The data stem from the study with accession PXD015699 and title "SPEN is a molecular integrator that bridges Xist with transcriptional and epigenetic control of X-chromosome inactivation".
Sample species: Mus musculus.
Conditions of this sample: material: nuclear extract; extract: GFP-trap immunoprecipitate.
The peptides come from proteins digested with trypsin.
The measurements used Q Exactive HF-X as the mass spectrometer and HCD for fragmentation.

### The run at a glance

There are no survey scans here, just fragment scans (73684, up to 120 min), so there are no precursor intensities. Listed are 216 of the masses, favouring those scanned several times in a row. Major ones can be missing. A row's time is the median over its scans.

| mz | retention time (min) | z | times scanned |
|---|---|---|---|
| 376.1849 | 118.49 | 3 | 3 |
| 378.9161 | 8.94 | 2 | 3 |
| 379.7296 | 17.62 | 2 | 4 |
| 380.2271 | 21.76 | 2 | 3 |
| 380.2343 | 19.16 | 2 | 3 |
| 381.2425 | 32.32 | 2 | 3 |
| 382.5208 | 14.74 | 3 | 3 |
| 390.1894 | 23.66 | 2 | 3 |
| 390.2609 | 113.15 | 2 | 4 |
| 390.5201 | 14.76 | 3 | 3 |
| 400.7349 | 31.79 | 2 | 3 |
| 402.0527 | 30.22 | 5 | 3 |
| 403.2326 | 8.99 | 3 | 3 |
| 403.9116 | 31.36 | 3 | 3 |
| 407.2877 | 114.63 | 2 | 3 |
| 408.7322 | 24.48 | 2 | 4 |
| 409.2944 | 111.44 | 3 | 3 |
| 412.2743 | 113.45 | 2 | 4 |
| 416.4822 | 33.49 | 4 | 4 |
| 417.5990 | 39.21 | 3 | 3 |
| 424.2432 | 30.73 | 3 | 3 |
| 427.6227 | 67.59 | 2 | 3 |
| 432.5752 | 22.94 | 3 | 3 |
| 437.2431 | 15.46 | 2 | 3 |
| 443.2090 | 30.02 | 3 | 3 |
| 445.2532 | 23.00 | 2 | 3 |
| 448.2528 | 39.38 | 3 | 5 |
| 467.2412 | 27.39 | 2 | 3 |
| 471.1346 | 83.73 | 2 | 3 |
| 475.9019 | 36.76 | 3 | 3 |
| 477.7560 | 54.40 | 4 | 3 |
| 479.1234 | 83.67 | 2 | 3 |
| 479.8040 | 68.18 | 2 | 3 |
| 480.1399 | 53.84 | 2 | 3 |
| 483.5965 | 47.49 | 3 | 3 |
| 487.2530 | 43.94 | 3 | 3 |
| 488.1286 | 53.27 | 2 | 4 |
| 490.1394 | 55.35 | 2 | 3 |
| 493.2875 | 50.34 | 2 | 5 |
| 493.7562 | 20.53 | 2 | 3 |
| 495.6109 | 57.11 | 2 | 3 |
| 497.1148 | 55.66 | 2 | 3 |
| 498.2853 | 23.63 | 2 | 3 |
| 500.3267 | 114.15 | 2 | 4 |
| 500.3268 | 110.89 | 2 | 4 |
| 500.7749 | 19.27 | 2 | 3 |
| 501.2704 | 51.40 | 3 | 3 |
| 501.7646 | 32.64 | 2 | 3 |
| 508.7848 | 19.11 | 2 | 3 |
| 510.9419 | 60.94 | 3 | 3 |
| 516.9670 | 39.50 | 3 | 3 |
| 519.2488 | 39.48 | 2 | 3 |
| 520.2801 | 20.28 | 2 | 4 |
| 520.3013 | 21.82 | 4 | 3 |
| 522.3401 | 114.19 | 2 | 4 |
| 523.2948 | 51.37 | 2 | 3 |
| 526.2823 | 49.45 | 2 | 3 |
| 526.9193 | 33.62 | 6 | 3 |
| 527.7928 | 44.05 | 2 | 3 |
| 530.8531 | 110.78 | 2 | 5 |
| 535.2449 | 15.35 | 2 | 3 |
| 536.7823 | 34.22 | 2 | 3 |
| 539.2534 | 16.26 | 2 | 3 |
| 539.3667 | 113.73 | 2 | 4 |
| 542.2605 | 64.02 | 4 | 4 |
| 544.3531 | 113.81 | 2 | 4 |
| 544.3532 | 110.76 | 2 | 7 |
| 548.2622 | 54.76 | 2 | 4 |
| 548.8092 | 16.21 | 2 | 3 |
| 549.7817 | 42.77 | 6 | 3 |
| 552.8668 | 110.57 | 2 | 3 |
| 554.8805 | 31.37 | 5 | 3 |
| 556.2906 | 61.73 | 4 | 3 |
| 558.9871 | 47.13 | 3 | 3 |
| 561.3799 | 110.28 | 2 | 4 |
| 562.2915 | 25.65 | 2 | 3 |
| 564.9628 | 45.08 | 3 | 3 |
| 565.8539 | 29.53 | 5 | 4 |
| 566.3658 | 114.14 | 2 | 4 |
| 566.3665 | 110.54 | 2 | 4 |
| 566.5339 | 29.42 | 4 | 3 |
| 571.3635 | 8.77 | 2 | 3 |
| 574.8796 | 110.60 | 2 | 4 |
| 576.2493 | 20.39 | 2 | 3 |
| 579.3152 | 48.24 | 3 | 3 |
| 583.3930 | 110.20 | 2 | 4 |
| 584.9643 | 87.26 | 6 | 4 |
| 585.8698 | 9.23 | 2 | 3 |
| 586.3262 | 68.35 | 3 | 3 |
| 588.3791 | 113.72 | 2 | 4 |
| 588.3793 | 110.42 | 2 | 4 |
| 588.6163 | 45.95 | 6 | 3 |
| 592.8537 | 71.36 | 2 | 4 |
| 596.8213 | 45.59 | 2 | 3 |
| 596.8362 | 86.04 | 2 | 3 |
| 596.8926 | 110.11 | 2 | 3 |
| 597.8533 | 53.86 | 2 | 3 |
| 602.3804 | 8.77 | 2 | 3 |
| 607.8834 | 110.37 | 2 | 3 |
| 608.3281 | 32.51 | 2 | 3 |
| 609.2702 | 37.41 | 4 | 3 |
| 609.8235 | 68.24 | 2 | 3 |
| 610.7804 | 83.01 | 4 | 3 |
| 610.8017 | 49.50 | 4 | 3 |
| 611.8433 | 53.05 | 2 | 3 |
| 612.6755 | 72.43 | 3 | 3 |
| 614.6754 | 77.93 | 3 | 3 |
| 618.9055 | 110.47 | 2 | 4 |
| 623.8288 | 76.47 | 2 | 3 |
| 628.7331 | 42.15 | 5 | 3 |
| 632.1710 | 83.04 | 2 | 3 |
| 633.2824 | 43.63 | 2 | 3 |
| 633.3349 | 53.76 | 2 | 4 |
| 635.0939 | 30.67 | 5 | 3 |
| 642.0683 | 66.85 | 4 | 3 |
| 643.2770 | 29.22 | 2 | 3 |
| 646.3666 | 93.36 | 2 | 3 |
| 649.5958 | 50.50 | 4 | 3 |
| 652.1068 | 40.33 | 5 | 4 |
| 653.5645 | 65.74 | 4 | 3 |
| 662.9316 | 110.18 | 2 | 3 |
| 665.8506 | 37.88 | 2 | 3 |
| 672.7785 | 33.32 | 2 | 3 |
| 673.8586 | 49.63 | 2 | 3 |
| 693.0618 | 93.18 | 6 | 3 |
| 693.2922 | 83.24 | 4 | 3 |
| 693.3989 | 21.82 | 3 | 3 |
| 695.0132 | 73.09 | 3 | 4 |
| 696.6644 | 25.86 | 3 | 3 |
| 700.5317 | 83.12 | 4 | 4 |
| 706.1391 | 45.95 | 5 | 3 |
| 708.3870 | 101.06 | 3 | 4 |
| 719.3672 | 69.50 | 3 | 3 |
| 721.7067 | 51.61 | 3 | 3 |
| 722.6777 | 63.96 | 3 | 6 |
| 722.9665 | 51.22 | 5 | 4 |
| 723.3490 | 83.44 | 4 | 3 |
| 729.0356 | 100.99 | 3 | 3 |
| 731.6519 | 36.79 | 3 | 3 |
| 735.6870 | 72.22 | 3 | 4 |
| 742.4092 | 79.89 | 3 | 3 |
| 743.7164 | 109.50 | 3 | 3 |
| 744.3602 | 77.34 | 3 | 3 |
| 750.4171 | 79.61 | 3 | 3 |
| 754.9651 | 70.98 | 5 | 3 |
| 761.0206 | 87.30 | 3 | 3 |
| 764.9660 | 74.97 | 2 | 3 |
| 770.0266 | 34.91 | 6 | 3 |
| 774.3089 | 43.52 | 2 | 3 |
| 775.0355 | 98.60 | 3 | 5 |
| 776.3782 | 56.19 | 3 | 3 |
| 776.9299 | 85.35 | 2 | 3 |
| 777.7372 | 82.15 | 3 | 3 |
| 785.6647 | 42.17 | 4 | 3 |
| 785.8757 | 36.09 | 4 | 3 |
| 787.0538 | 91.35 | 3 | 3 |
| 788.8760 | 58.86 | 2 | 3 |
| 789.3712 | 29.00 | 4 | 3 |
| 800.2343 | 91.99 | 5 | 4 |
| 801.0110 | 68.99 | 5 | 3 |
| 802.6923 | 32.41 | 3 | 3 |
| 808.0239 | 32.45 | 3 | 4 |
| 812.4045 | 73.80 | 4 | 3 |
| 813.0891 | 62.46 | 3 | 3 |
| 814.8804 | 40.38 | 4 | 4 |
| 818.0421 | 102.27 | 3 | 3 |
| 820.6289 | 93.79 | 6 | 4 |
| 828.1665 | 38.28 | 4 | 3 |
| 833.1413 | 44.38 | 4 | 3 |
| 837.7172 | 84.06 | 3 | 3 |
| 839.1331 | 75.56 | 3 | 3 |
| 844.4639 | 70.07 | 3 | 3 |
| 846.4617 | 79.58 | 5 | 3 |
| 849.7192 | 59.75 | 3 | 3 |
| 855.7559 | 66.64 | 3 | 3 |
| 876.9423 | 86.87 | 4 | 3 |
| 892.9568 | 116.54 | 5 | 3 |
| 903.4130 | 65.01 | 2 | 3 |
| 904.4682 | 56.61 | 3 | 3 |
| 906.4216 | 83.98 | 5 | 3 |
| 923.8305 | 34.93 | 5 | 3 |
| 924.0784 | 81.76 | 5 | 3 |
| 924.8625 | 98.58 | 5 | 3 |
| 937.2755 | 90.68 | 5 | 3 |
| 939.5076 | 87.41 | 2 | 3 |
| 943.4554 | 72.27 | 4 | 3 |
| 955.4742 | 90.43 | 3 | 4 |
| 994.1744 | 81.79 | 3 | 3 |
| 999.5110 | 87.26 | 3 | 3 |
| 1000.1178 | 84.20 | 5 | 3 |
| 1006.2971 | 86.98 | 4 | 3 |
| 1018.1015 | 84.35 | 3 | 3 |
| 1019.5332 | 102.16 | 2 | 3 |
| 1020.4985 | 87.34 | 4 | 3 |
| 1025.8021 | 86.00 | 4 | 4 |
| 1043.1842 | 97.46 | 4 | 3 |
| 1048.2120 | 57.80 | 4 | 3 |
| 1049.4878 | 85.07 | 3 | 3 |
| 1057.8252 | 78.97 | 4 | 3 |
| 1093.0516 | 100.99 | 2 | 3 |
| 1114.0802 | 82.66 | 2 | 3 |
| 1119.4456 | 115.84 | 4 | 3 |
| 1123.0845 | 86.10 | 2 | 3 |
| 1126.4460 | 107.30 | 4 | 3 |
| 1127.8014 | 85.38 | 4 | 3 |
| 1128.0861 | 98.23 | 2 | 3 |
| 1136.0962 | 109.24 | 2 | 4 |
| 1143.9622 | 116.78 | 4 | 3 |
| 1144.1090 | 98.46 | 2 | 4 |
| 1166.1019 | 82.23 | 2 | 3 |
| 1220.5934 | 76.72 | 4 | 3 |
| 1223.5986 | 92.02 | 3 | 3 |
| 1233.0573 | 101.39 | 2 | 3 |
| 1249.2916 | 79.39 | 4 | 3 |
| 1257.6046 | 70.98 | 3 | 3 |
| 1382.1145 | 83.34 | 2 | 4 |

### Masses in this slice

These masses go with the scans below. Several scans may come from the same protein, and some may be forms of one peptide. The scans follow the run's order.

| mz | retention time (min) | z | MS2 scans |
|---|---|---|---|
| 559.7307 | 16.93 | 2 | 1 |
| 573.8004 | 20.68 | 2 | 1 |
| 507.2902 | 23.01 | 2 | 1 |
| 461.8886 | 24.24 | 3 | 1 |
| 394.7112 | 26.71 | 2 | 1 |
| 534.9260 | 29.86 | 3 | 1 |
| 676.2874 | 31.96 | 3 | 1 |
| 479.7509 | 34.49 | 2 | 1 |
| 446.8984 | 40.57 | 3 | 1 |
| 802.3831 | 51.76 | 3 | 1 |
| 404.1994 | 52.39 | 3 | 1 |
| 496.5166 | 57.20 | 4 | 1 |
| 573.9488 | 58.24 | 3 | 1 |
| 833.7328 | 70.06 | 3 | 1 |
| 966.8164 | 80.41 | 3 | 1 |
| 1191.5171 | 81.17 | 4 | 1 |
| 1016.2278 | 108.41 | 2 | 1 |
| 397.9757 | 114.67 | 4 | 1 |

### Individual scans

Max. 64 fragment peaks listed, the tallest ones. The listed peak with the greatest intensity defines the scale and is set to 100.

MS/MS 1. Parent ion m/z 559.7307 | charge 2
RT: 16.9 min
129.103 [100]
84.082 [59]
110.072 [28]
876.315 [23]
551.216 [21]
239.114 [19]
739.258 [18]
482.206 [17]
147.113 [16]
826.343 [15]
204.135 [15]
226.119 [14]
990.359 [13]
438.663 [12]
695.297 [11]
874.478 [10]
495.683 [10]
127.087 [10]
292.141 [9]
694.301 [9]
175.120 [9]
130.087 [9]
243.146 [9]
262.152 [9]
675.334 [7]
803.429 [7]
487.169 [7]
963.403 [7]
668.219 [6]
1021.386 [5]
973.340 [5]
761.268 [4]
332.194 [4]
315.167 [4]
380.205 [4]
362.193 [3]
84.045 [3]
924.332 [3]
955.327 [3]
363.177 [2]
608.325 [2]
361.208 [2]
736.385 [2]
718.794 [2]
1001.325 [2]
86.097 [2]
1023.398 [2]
Interpreted peaks: 147.113: y1; 204.135: y2; 668.219: y6; 739.258: y7; 876.315: y8; 438.663: y8^2; 990.359: y9; 495.683: y9^2; 243.146: b2; 380.205: b3; 129.103: y1-18; 130.087: y1-17; 973.340: y9-17; 487.169: y9-17^2; 226.119: b2-17; 362.193: b3-18; 363.177: b3-17; 955.327: b9-17; 551.216: p-17^2; 84.082: K-17 immonium; 110.072: H immonium
Best match: KNHACE(-18.01)M(+15.99)CGK
Chance of being right: 0.85
Could also be: nothing close

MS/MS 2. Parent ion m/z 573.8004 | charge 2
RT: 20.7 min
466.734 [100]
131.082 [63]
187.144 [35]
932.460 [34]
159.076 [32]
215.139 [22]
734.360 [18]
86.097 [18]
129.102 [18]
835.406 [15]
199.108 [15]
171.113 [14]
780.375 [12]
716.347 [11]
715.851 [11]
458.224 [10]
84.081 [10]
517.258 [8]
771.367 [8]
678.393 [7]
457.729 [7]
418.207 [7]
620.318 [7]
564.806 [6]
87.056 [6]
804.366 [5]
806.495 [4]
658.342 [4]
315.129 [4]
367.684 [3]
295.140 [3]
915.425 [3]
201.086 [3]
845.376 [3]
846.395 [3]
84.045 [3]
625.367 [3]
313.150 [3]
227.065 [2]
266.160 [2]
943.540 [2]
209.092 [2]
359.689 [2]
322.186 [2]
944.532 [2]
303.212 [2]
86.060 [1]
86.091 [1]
Interpreted peaks: 303.212: y2; 620.318: y5; 734.360: y6; 367.684: y6^2; 835.406: y7; 418.207: y7^2; 932.460: y8; 466.734: y8^2; 517.258: y9^2; 215.139: b2; 129.102: y1-18; 716.347: y6-18; 915.425: y8-17; 457.729: y8-18^2; 458.224: y8-17^2; 187.144: a2; 171.113: TP-28 internal; 199.108: TP internal; 295.140: PTN-18 internal; 313.150: PTN internal; 84.045: E-18 immonium; 84.081: K-17 immonium; 86.097: L/I immonium; 87.056: N immonium
Best match: LTPTNGEMRK
Chance of being right: 0.99
Could also be: nothing close

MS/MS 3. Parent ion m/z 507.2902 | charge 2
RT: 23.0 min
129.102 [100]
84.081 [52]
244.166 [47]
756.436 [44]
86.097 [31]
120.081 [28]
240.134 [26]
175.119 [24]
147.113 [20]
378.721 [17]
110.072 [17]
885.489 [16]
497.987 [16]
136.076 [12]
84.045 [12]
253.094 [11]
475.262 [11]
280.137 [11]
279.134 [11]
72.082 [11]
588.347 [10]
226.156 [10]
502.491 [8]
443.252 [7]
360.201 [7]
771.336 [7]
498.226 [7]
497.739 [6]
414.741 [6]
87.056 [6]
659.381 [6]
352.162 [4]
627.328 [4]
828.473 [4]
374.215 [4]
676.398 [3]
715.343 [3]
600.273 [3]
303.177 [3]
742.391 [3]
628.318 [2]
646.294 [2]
Interpreted peaks: 175.119: y1; 303.177: y3; 374.215: y4; 475.262: y5; 588.347: y6; 659.381: y7; 756.436: y8; 378.721: y8^2; 240.134: b2-18; 84.045: E-18 immonium; 84.081: K-17 immonium; 86.097: L/I immonium
Best match: KEPALTAAGR
Chance of being right: 0.99
Could also be: nothing close

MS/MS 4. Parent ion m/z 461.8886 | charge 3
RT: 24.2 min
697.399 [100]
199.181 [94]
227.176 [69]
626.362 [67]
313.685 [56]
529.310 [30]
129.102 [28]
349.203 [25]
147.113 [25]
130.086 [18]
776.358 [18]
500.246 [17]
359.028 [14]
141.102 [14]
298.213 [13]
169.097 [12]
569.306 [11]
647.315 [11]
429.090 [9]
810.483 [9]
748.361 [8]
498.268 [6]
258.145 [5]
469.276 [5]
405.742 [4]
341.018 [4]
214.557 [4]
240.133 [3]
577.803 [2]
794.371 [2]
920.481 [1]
Interpreted peaks: none
Best match: not identified

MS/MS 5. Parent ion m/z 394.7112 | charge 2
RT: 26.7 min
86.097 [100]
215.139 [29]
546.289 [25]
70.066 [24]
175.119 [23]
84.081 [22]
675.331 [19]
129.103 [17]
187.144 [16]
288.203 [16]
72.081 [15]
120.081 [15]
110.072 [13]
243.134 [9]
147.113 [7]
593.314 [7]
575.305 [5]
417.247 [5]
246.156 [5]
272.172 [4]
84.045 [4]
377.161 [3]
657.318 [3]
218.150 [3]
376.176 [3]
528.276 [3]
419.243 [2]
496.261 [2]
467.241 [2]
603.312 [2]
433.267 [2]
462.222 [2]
Interpreted peaks: 147.113: y1; 218.150: y2; 417.247: y4; 546.289: y5; 675.331: y6; 243.134: b2; 129.103: y1-18; 528.276: y5-18; 657.318: y6-18; 215.139: a2; 84.045: E-18 immonium; 84.081: K-17 immonium; 86.097: L/I immonium
Best match: IEEQAAK
Chance of being right: 0.98
Could also be: nothing close

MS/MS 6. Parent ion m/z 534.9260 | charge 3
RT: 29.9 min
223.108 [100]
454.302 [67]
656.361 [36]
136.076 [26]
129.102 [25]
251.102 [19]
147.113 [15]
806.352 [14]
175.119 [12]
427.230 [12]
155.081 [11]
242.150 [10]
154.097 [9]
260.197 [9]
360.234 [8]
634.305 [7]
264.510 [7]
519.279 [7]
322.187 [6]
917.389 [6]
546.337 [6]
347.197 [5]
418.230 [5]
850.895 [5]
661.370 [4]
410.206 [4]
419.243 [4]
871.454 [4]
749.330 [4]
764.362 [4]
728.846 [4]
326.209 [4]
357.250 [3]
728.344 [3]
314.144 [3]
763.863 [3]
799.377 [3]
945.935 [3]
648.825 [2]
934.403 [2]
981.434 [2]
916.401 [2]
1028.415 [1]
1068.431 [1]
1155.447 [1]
Interpreted peaks: 147.113: y1; 347.197: y3; 418.230: y4; 519.279: y5; 634.305: y6; 749.330: y7; 806.352: y8; 242.150: b2; 427.230: b4; 129.102: y1-18; 916.401: y9-18; 917.389: y9-17; 410.206: b4-17
Best match: LQGQLEQGDDTAAEK
Chance of being right: 0.99
Could also be: nothing close

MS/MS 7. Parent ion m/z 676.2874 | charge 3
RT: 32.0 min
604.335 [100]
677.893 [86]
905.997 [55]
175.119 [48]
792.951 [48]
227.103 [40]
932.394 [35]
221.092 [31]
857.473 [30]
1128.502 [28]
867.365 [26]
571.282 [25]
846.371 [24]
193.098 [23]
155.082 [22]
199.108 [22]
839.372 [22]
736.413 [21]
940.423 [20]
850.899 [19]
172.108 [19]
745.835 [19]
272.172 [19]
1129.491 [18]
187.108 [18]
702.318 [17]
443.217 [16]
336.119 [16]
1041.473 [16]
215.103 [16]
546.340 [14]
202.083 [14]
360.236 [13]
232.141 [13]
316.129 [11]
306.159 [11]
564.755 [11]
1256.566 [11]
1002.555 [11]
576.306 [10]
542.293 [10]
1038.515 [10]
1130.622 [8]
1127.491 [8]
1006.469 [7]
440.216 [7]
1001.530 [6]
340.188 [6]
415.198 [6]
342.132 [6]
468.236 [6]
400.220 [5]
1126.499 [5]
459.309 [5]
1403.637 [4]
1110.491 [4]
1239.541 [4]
Interpreted peaks: 175.119: y1; 306.159: y2; 443.217: y3; 839.372: y7; 940.423: y8; 1041.473: y9; 1128.502: y10; 564.755: y10^2; 1256.566: y11; 1403.637: y12; 702.318: y12^2; 745.835: y13^2; 846.371: y16^2; 932.394: y18^2; 221.092: b2; 336.119: b3; 1110.491: y10-18; 1239.541: y11-17; 193.098: a2; 202.083: GGS internal
Best match: YGDGGSSFQSTTGHCVHMR
Chance of being right: 0.99
Could also be: nothing close

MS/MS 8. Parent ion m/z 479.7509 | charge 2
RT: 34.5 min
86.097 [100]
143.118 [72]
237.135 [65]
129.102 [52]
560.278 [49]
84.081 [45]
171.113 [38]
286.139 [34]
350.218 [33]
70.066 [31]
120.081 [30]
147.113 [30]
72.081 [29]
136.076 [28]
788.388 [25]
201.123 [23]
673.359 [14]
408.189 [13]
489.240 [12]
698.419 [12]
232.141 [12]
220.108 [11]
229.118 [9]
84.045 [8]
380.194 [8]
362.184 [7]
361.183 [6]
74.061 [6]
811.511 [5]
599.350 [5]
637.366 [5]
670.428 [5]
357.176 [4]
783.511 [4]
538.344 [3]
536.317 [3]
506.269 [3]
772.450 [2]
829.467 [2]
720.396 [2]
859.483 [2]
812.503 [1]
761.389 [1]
Interpreted peaks: 232.141: y2; 361.183: y3; 489.240: y4; 560.278: y5; 673.359: y6; 788.388: y7; 171.113: b2; 286.139: b3; 143.118: a2; 201.123: LD-28 internal; 229.118: LD internal; 84.045: E-18 immonium; 86.097: L/I immonium
Best match: GLDIAQEGR
Chance of being right: 0.99
Could also be: nothing close

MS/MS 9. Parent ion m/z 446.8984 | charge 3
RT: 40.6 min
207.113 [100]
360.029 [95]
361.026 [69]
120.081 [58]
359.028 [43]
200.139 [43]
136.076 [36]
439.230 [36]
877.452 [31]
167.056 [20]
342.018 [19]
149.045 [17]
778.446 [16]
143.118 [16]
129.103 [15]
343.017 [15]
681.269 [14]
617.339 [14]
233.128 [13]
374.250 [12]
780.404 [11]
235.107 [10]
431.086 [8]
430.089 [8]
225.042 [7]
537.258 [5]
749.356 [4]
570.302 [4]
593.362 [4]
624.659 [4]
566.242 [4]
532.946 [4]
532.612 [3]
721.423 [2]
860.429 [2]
Interpreted peaks: 374.250: y3; 617.339: y5; 780.404: y6; 877.452: y7; 439.230: y7^2; 235.107: b2; 129.103: y1-18; 860.429: y7-17; 207.113: a2; 120.081: F immonium; 136.076: Y immonium
Best match: SFNLPYQDARK
Chance of being right: 0.99
Could also be: nothing close

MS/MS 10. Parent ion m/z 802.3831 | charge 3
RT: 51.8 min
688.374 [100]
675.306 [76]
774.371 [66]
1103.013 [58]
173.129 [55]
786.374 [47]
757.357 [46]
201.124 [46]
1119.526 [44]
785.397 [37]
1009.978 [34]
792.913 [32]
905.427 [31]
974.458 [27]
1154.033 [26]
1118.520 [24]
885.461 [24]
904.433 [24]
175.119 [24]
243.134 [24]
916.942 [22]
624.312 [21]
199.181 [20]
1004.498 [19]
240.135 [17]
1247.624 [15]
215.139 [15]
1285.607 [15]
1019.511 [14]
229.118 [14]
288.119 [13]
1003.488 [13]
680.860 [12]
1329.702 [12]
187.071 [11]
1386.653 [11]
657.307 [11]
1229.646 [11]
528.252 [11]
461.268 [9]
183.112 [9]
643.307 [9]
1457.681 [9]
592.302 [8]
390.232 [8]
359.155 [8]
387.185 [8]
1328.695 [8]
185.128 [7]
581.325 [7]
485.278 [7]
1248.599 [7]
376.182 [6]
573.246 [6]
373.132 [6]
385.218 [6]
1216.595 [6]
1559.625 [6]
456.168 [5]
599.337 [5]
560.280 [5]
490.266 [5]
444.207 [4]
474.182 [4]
Interpreted peaks: 390.232: y3; 461.268: y4; 592.302: y5; 1019.511: y10; 1285.607: y12; 643.307: y12^2; 1386.653: y13; 1457.681: y14; 916.942: y17^2; 974.458: y18^2; 1009.978: y19^2; 1103.013: y21^2; 201.124: b2; 387.185: b4; 573.246: b6; 183.112: b2-18; 240.135: b3-18; 173.129: a2; 288.119: TGE internal; 359.155: TGEA internal; 373.132: GEAD internal; 376.182: VEF internal
Best match: VTGEADVEFATHEDAVAAMAKDK
Chance of being right: 0.99
Could also be: nothing close

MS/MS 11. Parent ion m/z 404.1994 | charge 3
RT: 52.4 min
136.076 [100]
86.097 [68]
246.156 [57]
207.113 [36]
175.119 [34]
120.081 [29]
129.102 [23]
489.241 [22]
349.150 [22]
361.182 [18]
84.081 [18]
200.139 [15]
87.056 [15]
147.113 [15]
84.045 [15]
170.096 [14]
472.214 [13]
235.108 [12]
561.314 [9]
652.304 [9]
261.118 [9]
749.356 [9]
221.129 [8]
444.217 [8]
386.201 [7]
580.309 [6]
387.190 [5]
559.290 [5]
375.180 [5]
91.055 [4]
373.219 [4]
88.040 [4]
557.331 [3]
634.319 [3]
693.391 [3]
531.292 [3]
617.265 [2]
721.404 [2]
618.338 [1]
Against scan 9, the neutral mass is about 128.10 Da lighter. Recurring here: scan 9's b2. Moved by the same mass, divided by the ion's charge: that scan's y3 to 246.156 (y2 here), y5 to 489.241 (y4 here), y6 to 652.304 (y5 here), y7 to 749.356 (y6 here), y7^2 to 375.180 (y6^2 here).
Interpreted peaks: 175.119: y1; 246.156: y2; 361.182: y3; 489.241: y4; 652.304: y5; 749.356: y6; 375.180: y6^2; 235.108: b2; 349.150: b3; 559.290: b5; 472.214: y4-17; 207.113: a2; 531.292: a5; 84.045: Q-17 immonium; 86.097: L/I immonium; 87.056: N immonium; 88.040: D immonium; 120.081: F immonium; 136.076: Y immonium
Best match: SFNLPYQDAR
Chance of being right: 0.99
Could also be: nothing close

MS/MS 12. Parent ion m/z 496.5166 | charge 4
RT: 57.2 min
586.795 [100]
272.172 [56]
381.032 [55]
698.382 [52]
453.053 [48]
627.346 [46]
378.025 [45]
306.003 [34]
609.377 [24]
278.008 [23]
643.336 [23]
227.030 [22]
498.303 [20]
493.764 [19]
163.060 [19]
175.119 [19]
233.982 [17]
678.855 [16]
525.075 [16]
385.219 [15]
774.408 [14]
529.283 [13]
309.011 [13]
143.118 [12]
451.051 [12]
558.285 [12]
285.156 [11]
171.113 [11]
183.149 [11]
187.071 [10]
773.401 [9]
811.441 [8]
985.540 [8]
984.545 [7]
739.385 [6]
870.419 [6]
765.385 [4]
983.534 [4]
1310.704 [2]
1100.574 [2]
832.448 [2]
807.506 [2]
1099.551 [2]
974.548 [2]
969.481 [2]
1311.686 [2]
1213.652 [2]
Interpreted peaks: 493.764: y8^2; 558.285: y9^2; 586.795: y10^2; 643.336: y11^2; 678.855: y12^2; 385.219: b3; 498.303: b4; 627.346: b5; 698.382: b6; 739.385: y6-17; 870.419: y7-17
Best match: REVLEALGEVMVNRPRD
Chance of being right: 0.90
Could also be: nothing close

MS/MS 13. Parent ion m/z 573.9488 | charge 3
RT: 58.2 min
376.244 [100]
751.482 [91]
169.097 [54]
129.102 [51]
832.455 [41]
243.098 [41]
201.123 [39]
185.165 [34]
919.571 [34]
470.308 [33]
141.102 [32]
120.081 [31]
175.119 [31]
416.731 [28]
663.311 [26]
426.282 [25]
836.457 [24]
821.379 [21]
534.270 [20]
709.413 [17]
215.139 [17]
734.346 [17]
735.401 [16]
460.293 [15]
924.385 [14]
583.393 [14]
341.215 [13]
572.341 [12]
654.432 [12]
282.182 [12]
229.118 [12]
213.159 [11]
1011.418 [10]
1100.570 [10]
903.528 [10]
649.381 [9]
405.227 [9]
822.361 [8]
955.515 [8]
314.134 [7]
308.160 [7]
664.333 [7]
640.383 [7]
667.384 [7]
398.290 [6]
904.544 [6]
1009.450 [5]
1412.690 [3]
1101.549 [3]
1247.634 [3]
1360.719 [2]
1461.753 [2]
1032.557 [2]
Interpreted peaks: 175.119: y1; 405.227: y3; 534.270: y4; 663.311: y5; 734.346: y6; 821.379: y7; 924.385: y8; 1011.418: y9; 426.282: b4; 709.413: b6; 120.081: b2-17^2
Best match: VRGLPWSCSAEEVMR
Chance of being right: 0.99
Could also be: nothing close
Probably co-isolated: EVPAPALPVVR, charge 2, m/z 574.35; its peaks: 229.118: b2; 470.308: y4; 583.393: y5; 654.432: y6; 751.482: y7; 919.571: y9

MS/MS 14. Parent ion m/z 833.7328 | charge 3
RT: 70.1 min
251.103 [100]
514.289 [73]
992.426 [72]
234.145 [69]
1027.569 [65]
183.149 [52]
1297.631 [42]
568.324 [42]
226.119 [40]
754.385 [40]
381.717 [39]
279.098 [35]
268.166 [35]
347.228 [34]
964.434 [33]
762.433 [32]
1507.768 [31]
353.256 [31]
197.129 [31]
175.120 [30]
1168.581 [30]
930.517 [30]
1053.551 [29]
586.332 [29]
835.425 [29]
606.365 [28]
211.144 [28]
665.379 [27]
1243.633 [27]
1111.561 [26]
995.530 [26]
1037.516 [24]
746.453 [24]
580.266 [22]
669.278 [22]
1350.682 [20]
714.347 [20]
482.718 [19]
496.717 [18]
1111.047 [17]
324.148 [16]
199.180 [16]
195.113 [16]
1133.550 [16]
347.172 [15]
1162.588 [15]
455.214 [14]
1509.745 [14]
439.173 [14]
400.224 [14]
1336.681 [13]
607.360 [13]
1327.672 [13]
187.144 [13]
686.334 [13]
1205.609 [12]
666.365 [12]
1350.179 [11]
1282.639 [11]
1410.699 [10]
Interpreted peaks: 234.145: y2; 347.228: y3; 1053.551: y10; 1168.581: y11; 1297.631: y12; 1410.699: y13; 1507.768: y14; 754.385: y14^2; 1037.516: y18^2; 1111.047: y19^2; 279.098: b2; 669.278: b5; 992.426: b7; 496.717: b7^2; 251.103: a2; 964.434: a7; 439.173: DWH internal; 455.214: PLED internal
Best match: DYFKDWHPLEDGSYGTQIISK
Chance of being right: 0.99
Could also be: nothing close

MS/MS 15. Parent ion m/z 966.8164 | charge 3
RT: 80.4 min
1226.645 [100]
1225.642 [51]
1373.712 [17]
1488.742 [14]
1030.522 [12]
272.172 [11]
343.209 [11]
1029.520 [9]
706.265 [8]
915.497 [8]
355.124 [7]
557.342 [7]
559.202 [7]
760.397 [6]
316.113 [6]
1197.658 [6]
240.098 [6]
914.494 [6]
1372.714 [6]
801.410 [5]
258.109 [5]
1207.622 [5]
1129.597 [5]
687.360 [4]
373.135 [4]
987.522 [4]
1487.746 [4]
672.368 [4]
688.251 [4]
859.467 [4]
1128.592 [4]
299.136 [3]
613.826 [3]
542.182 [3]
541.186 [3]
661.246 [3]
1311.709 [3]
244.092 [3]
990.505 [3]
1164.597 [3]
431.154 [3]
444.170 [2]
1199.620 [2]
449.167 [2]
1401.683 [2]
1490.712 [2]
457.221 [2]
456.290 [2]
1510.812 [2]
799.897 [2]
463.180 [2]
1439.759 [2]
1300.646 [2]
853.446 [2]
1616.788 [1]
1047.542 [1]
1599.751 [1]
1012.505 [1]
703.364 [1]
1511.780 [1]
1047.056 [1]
Interpreted peaks: 703.364: y6; 760.397: y7; 859.467: y8; 987.522: y9; 1197.658: y11; 1311.709: y12; 1439.759: y13; 1510.812: y14; 990.505: y18^2; 1047.056: y19^2; 1207.622: y22^2; 1300.646: y23^2; 299.136: b3
Best match: PSNWSSFIFQGHAQNPLQVGAELQSR
Chance of being right: 0.90
Could also be: nothing close

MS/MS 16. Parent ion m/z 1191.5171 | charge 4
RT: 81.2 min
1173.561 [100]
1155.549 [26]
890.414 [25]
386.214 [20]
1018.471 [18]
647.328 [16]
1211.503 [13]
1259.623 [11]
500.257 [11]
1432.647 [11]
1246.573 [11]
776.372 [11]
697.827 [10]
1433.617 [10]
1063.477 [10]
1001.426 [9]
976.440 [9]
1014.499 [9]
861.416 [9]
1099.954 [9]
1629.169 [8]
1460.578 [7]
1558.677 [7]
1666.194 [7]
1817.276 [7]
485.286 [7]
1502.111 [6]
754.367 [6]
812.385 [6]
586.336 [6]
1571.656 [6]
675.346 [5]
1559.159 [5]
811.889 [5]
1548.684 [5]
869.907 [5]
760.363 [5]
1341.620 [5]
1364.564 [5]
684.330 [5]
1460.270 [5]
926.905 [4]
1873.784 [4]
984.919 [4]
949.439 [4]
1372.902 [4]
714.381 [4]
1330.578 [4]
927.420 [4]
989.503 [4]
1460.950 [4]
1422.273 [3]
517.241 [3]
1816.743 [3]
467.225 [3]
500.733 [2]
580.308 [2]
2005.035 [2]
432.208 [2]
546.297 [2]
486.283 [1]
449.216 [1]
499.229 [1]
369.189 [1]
Interpreted peaks: 386.214: y3; 500.257: y4; 647.328: y5; 776.372: y6; 890.414: y7; 1018.471: y8; 1246.573: y10; 1432.647: y11; 467.225: b4; 580.308: b5; 1014.499: b8; 697.827: b12^2; 754.367: b13^2; 811.889: b14^2; 926.905: b16^2; 1001.426: b25^3; 1666.194: b28^2; 1816.743: b30^2; 1211.503: b30^3; 1372.902: b34^3; 369.189: y3-17; 500.733: y8-18^2; 449.216: b4-18; 812.385: b14^2+i
Best match: (+42.01)-SLSHLYRDGEGHLDDDDDDERENFEITDWDLQNEFNPNR
Chance of being right: 0.90
Could also be: nothing close

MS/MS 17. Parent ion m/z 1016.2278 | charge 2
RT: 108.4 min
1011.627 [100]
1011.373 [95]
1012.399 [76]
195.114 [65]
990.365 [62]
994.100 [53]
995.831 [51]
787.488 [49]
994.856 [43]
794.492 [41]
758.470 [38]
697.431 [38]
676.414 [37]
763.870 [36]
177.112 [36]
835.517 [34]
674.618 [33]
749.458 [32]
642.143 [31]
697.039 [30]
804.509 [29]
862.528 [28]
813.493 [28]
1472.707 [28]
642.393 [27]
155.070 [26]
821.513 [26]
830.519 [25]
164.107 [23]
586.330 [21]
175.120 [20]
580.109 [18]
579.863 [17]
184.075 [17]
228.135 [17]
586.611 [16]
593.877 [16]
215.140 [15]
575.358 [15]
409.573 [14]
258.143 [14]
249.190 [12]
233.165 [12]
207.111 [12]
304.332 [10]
Interpreted peaks: none
Best match: none found

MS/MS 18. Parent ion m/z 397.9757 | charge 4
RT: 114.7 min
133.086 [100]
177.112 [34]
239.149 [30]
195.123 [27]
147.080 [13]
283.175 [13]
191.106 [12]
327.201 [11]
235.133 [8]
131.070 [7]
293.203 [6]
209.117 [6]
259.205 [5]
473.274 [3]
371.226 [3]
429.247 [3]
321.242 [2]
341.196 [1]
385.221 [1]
Interpreted peaks: none
Best match: no peptide assigned

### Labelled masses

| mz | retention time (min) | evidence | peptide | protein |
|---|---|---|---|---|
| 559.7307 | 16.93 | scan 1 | KNHACE(-18.01)M(+15.99)CGK | Maz |
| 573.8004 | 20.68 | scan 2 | LTPTNGEMRK | Abcf1 |
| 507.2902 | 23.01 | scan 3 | KEPALTAAGR | Irf2bp2 |
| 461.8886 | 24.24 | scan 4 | unknown | - |
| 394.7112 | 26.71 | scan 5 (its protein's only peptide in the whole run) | IEEQAAK | C5 (rests on one peptide) |
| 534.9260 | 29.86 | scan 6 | LQGQLEQGDDTAAEK | Abcf1 |
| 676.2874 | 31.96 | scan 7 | YGDGGSSFQSTTGHCVHMR | Hnrnph2 |
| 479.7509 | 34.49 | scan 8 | GLDIAQEGR | Tatdn2 |
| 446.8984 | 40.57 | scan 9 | SFNLPYQDARK | Abcf1 |
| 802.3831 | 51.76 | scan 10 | VTGEADVEFATHEDAVAAMAKDK | Hnrnph2 |
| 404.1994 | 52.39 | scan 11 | SFNLPYQDAR | Abcf1 |
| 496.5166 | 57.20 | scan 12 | REVLEALGEVMVNRPRD | Abcf1 |
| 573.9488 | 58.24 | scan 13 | VRGLPWSCSAEEVMR | Hnrnph2 |
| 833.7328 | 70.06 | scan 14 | DYFKDWHPLEDGSYGTQIISK | Tfip11 |
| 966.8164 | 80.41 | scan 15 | PSNWSSFIFQGHAQNPLQVGAELQSR | a variant or close relative of Maz |
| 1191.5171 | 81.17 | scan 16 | (+42.01)-SLSHLYRDGEGHLDDDDDDERENFEITDWDLQNEFNPNR | Tfip11 |
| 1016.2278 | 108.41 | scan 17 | unknown | - |
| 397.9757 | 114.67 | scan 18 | unknown | - |

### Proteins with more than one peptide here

- Scans 1 and 15: 2 peptides of Myc-associated zinc finger protein (Maz, A0A0U1RNL9) or of its close relatives.
- Scans 2, 6, 9, 11 and 12: 5 peptides of ATP-binding cassette sub-family F member 1 (Abcf1, Q6P542). These scans cover residues 389-403, 667-676, 706-716 and 821-837 of its 837 residues.
- Scans 7, 10 and 13: 3 peptides of Heterogeneous nuclear ribonucleoprotein H2 (Hnrnph2, P70333). These scans cover residues 15-29, 276-294 and 327-349 of its 449 residues.
- Scans 14 and 16: 2 peptides of Tuftelin-interacting protein 11 (Tfip11, Q9ERA6). These scans cover residues 2-40 and 435-455 of its 838 residues.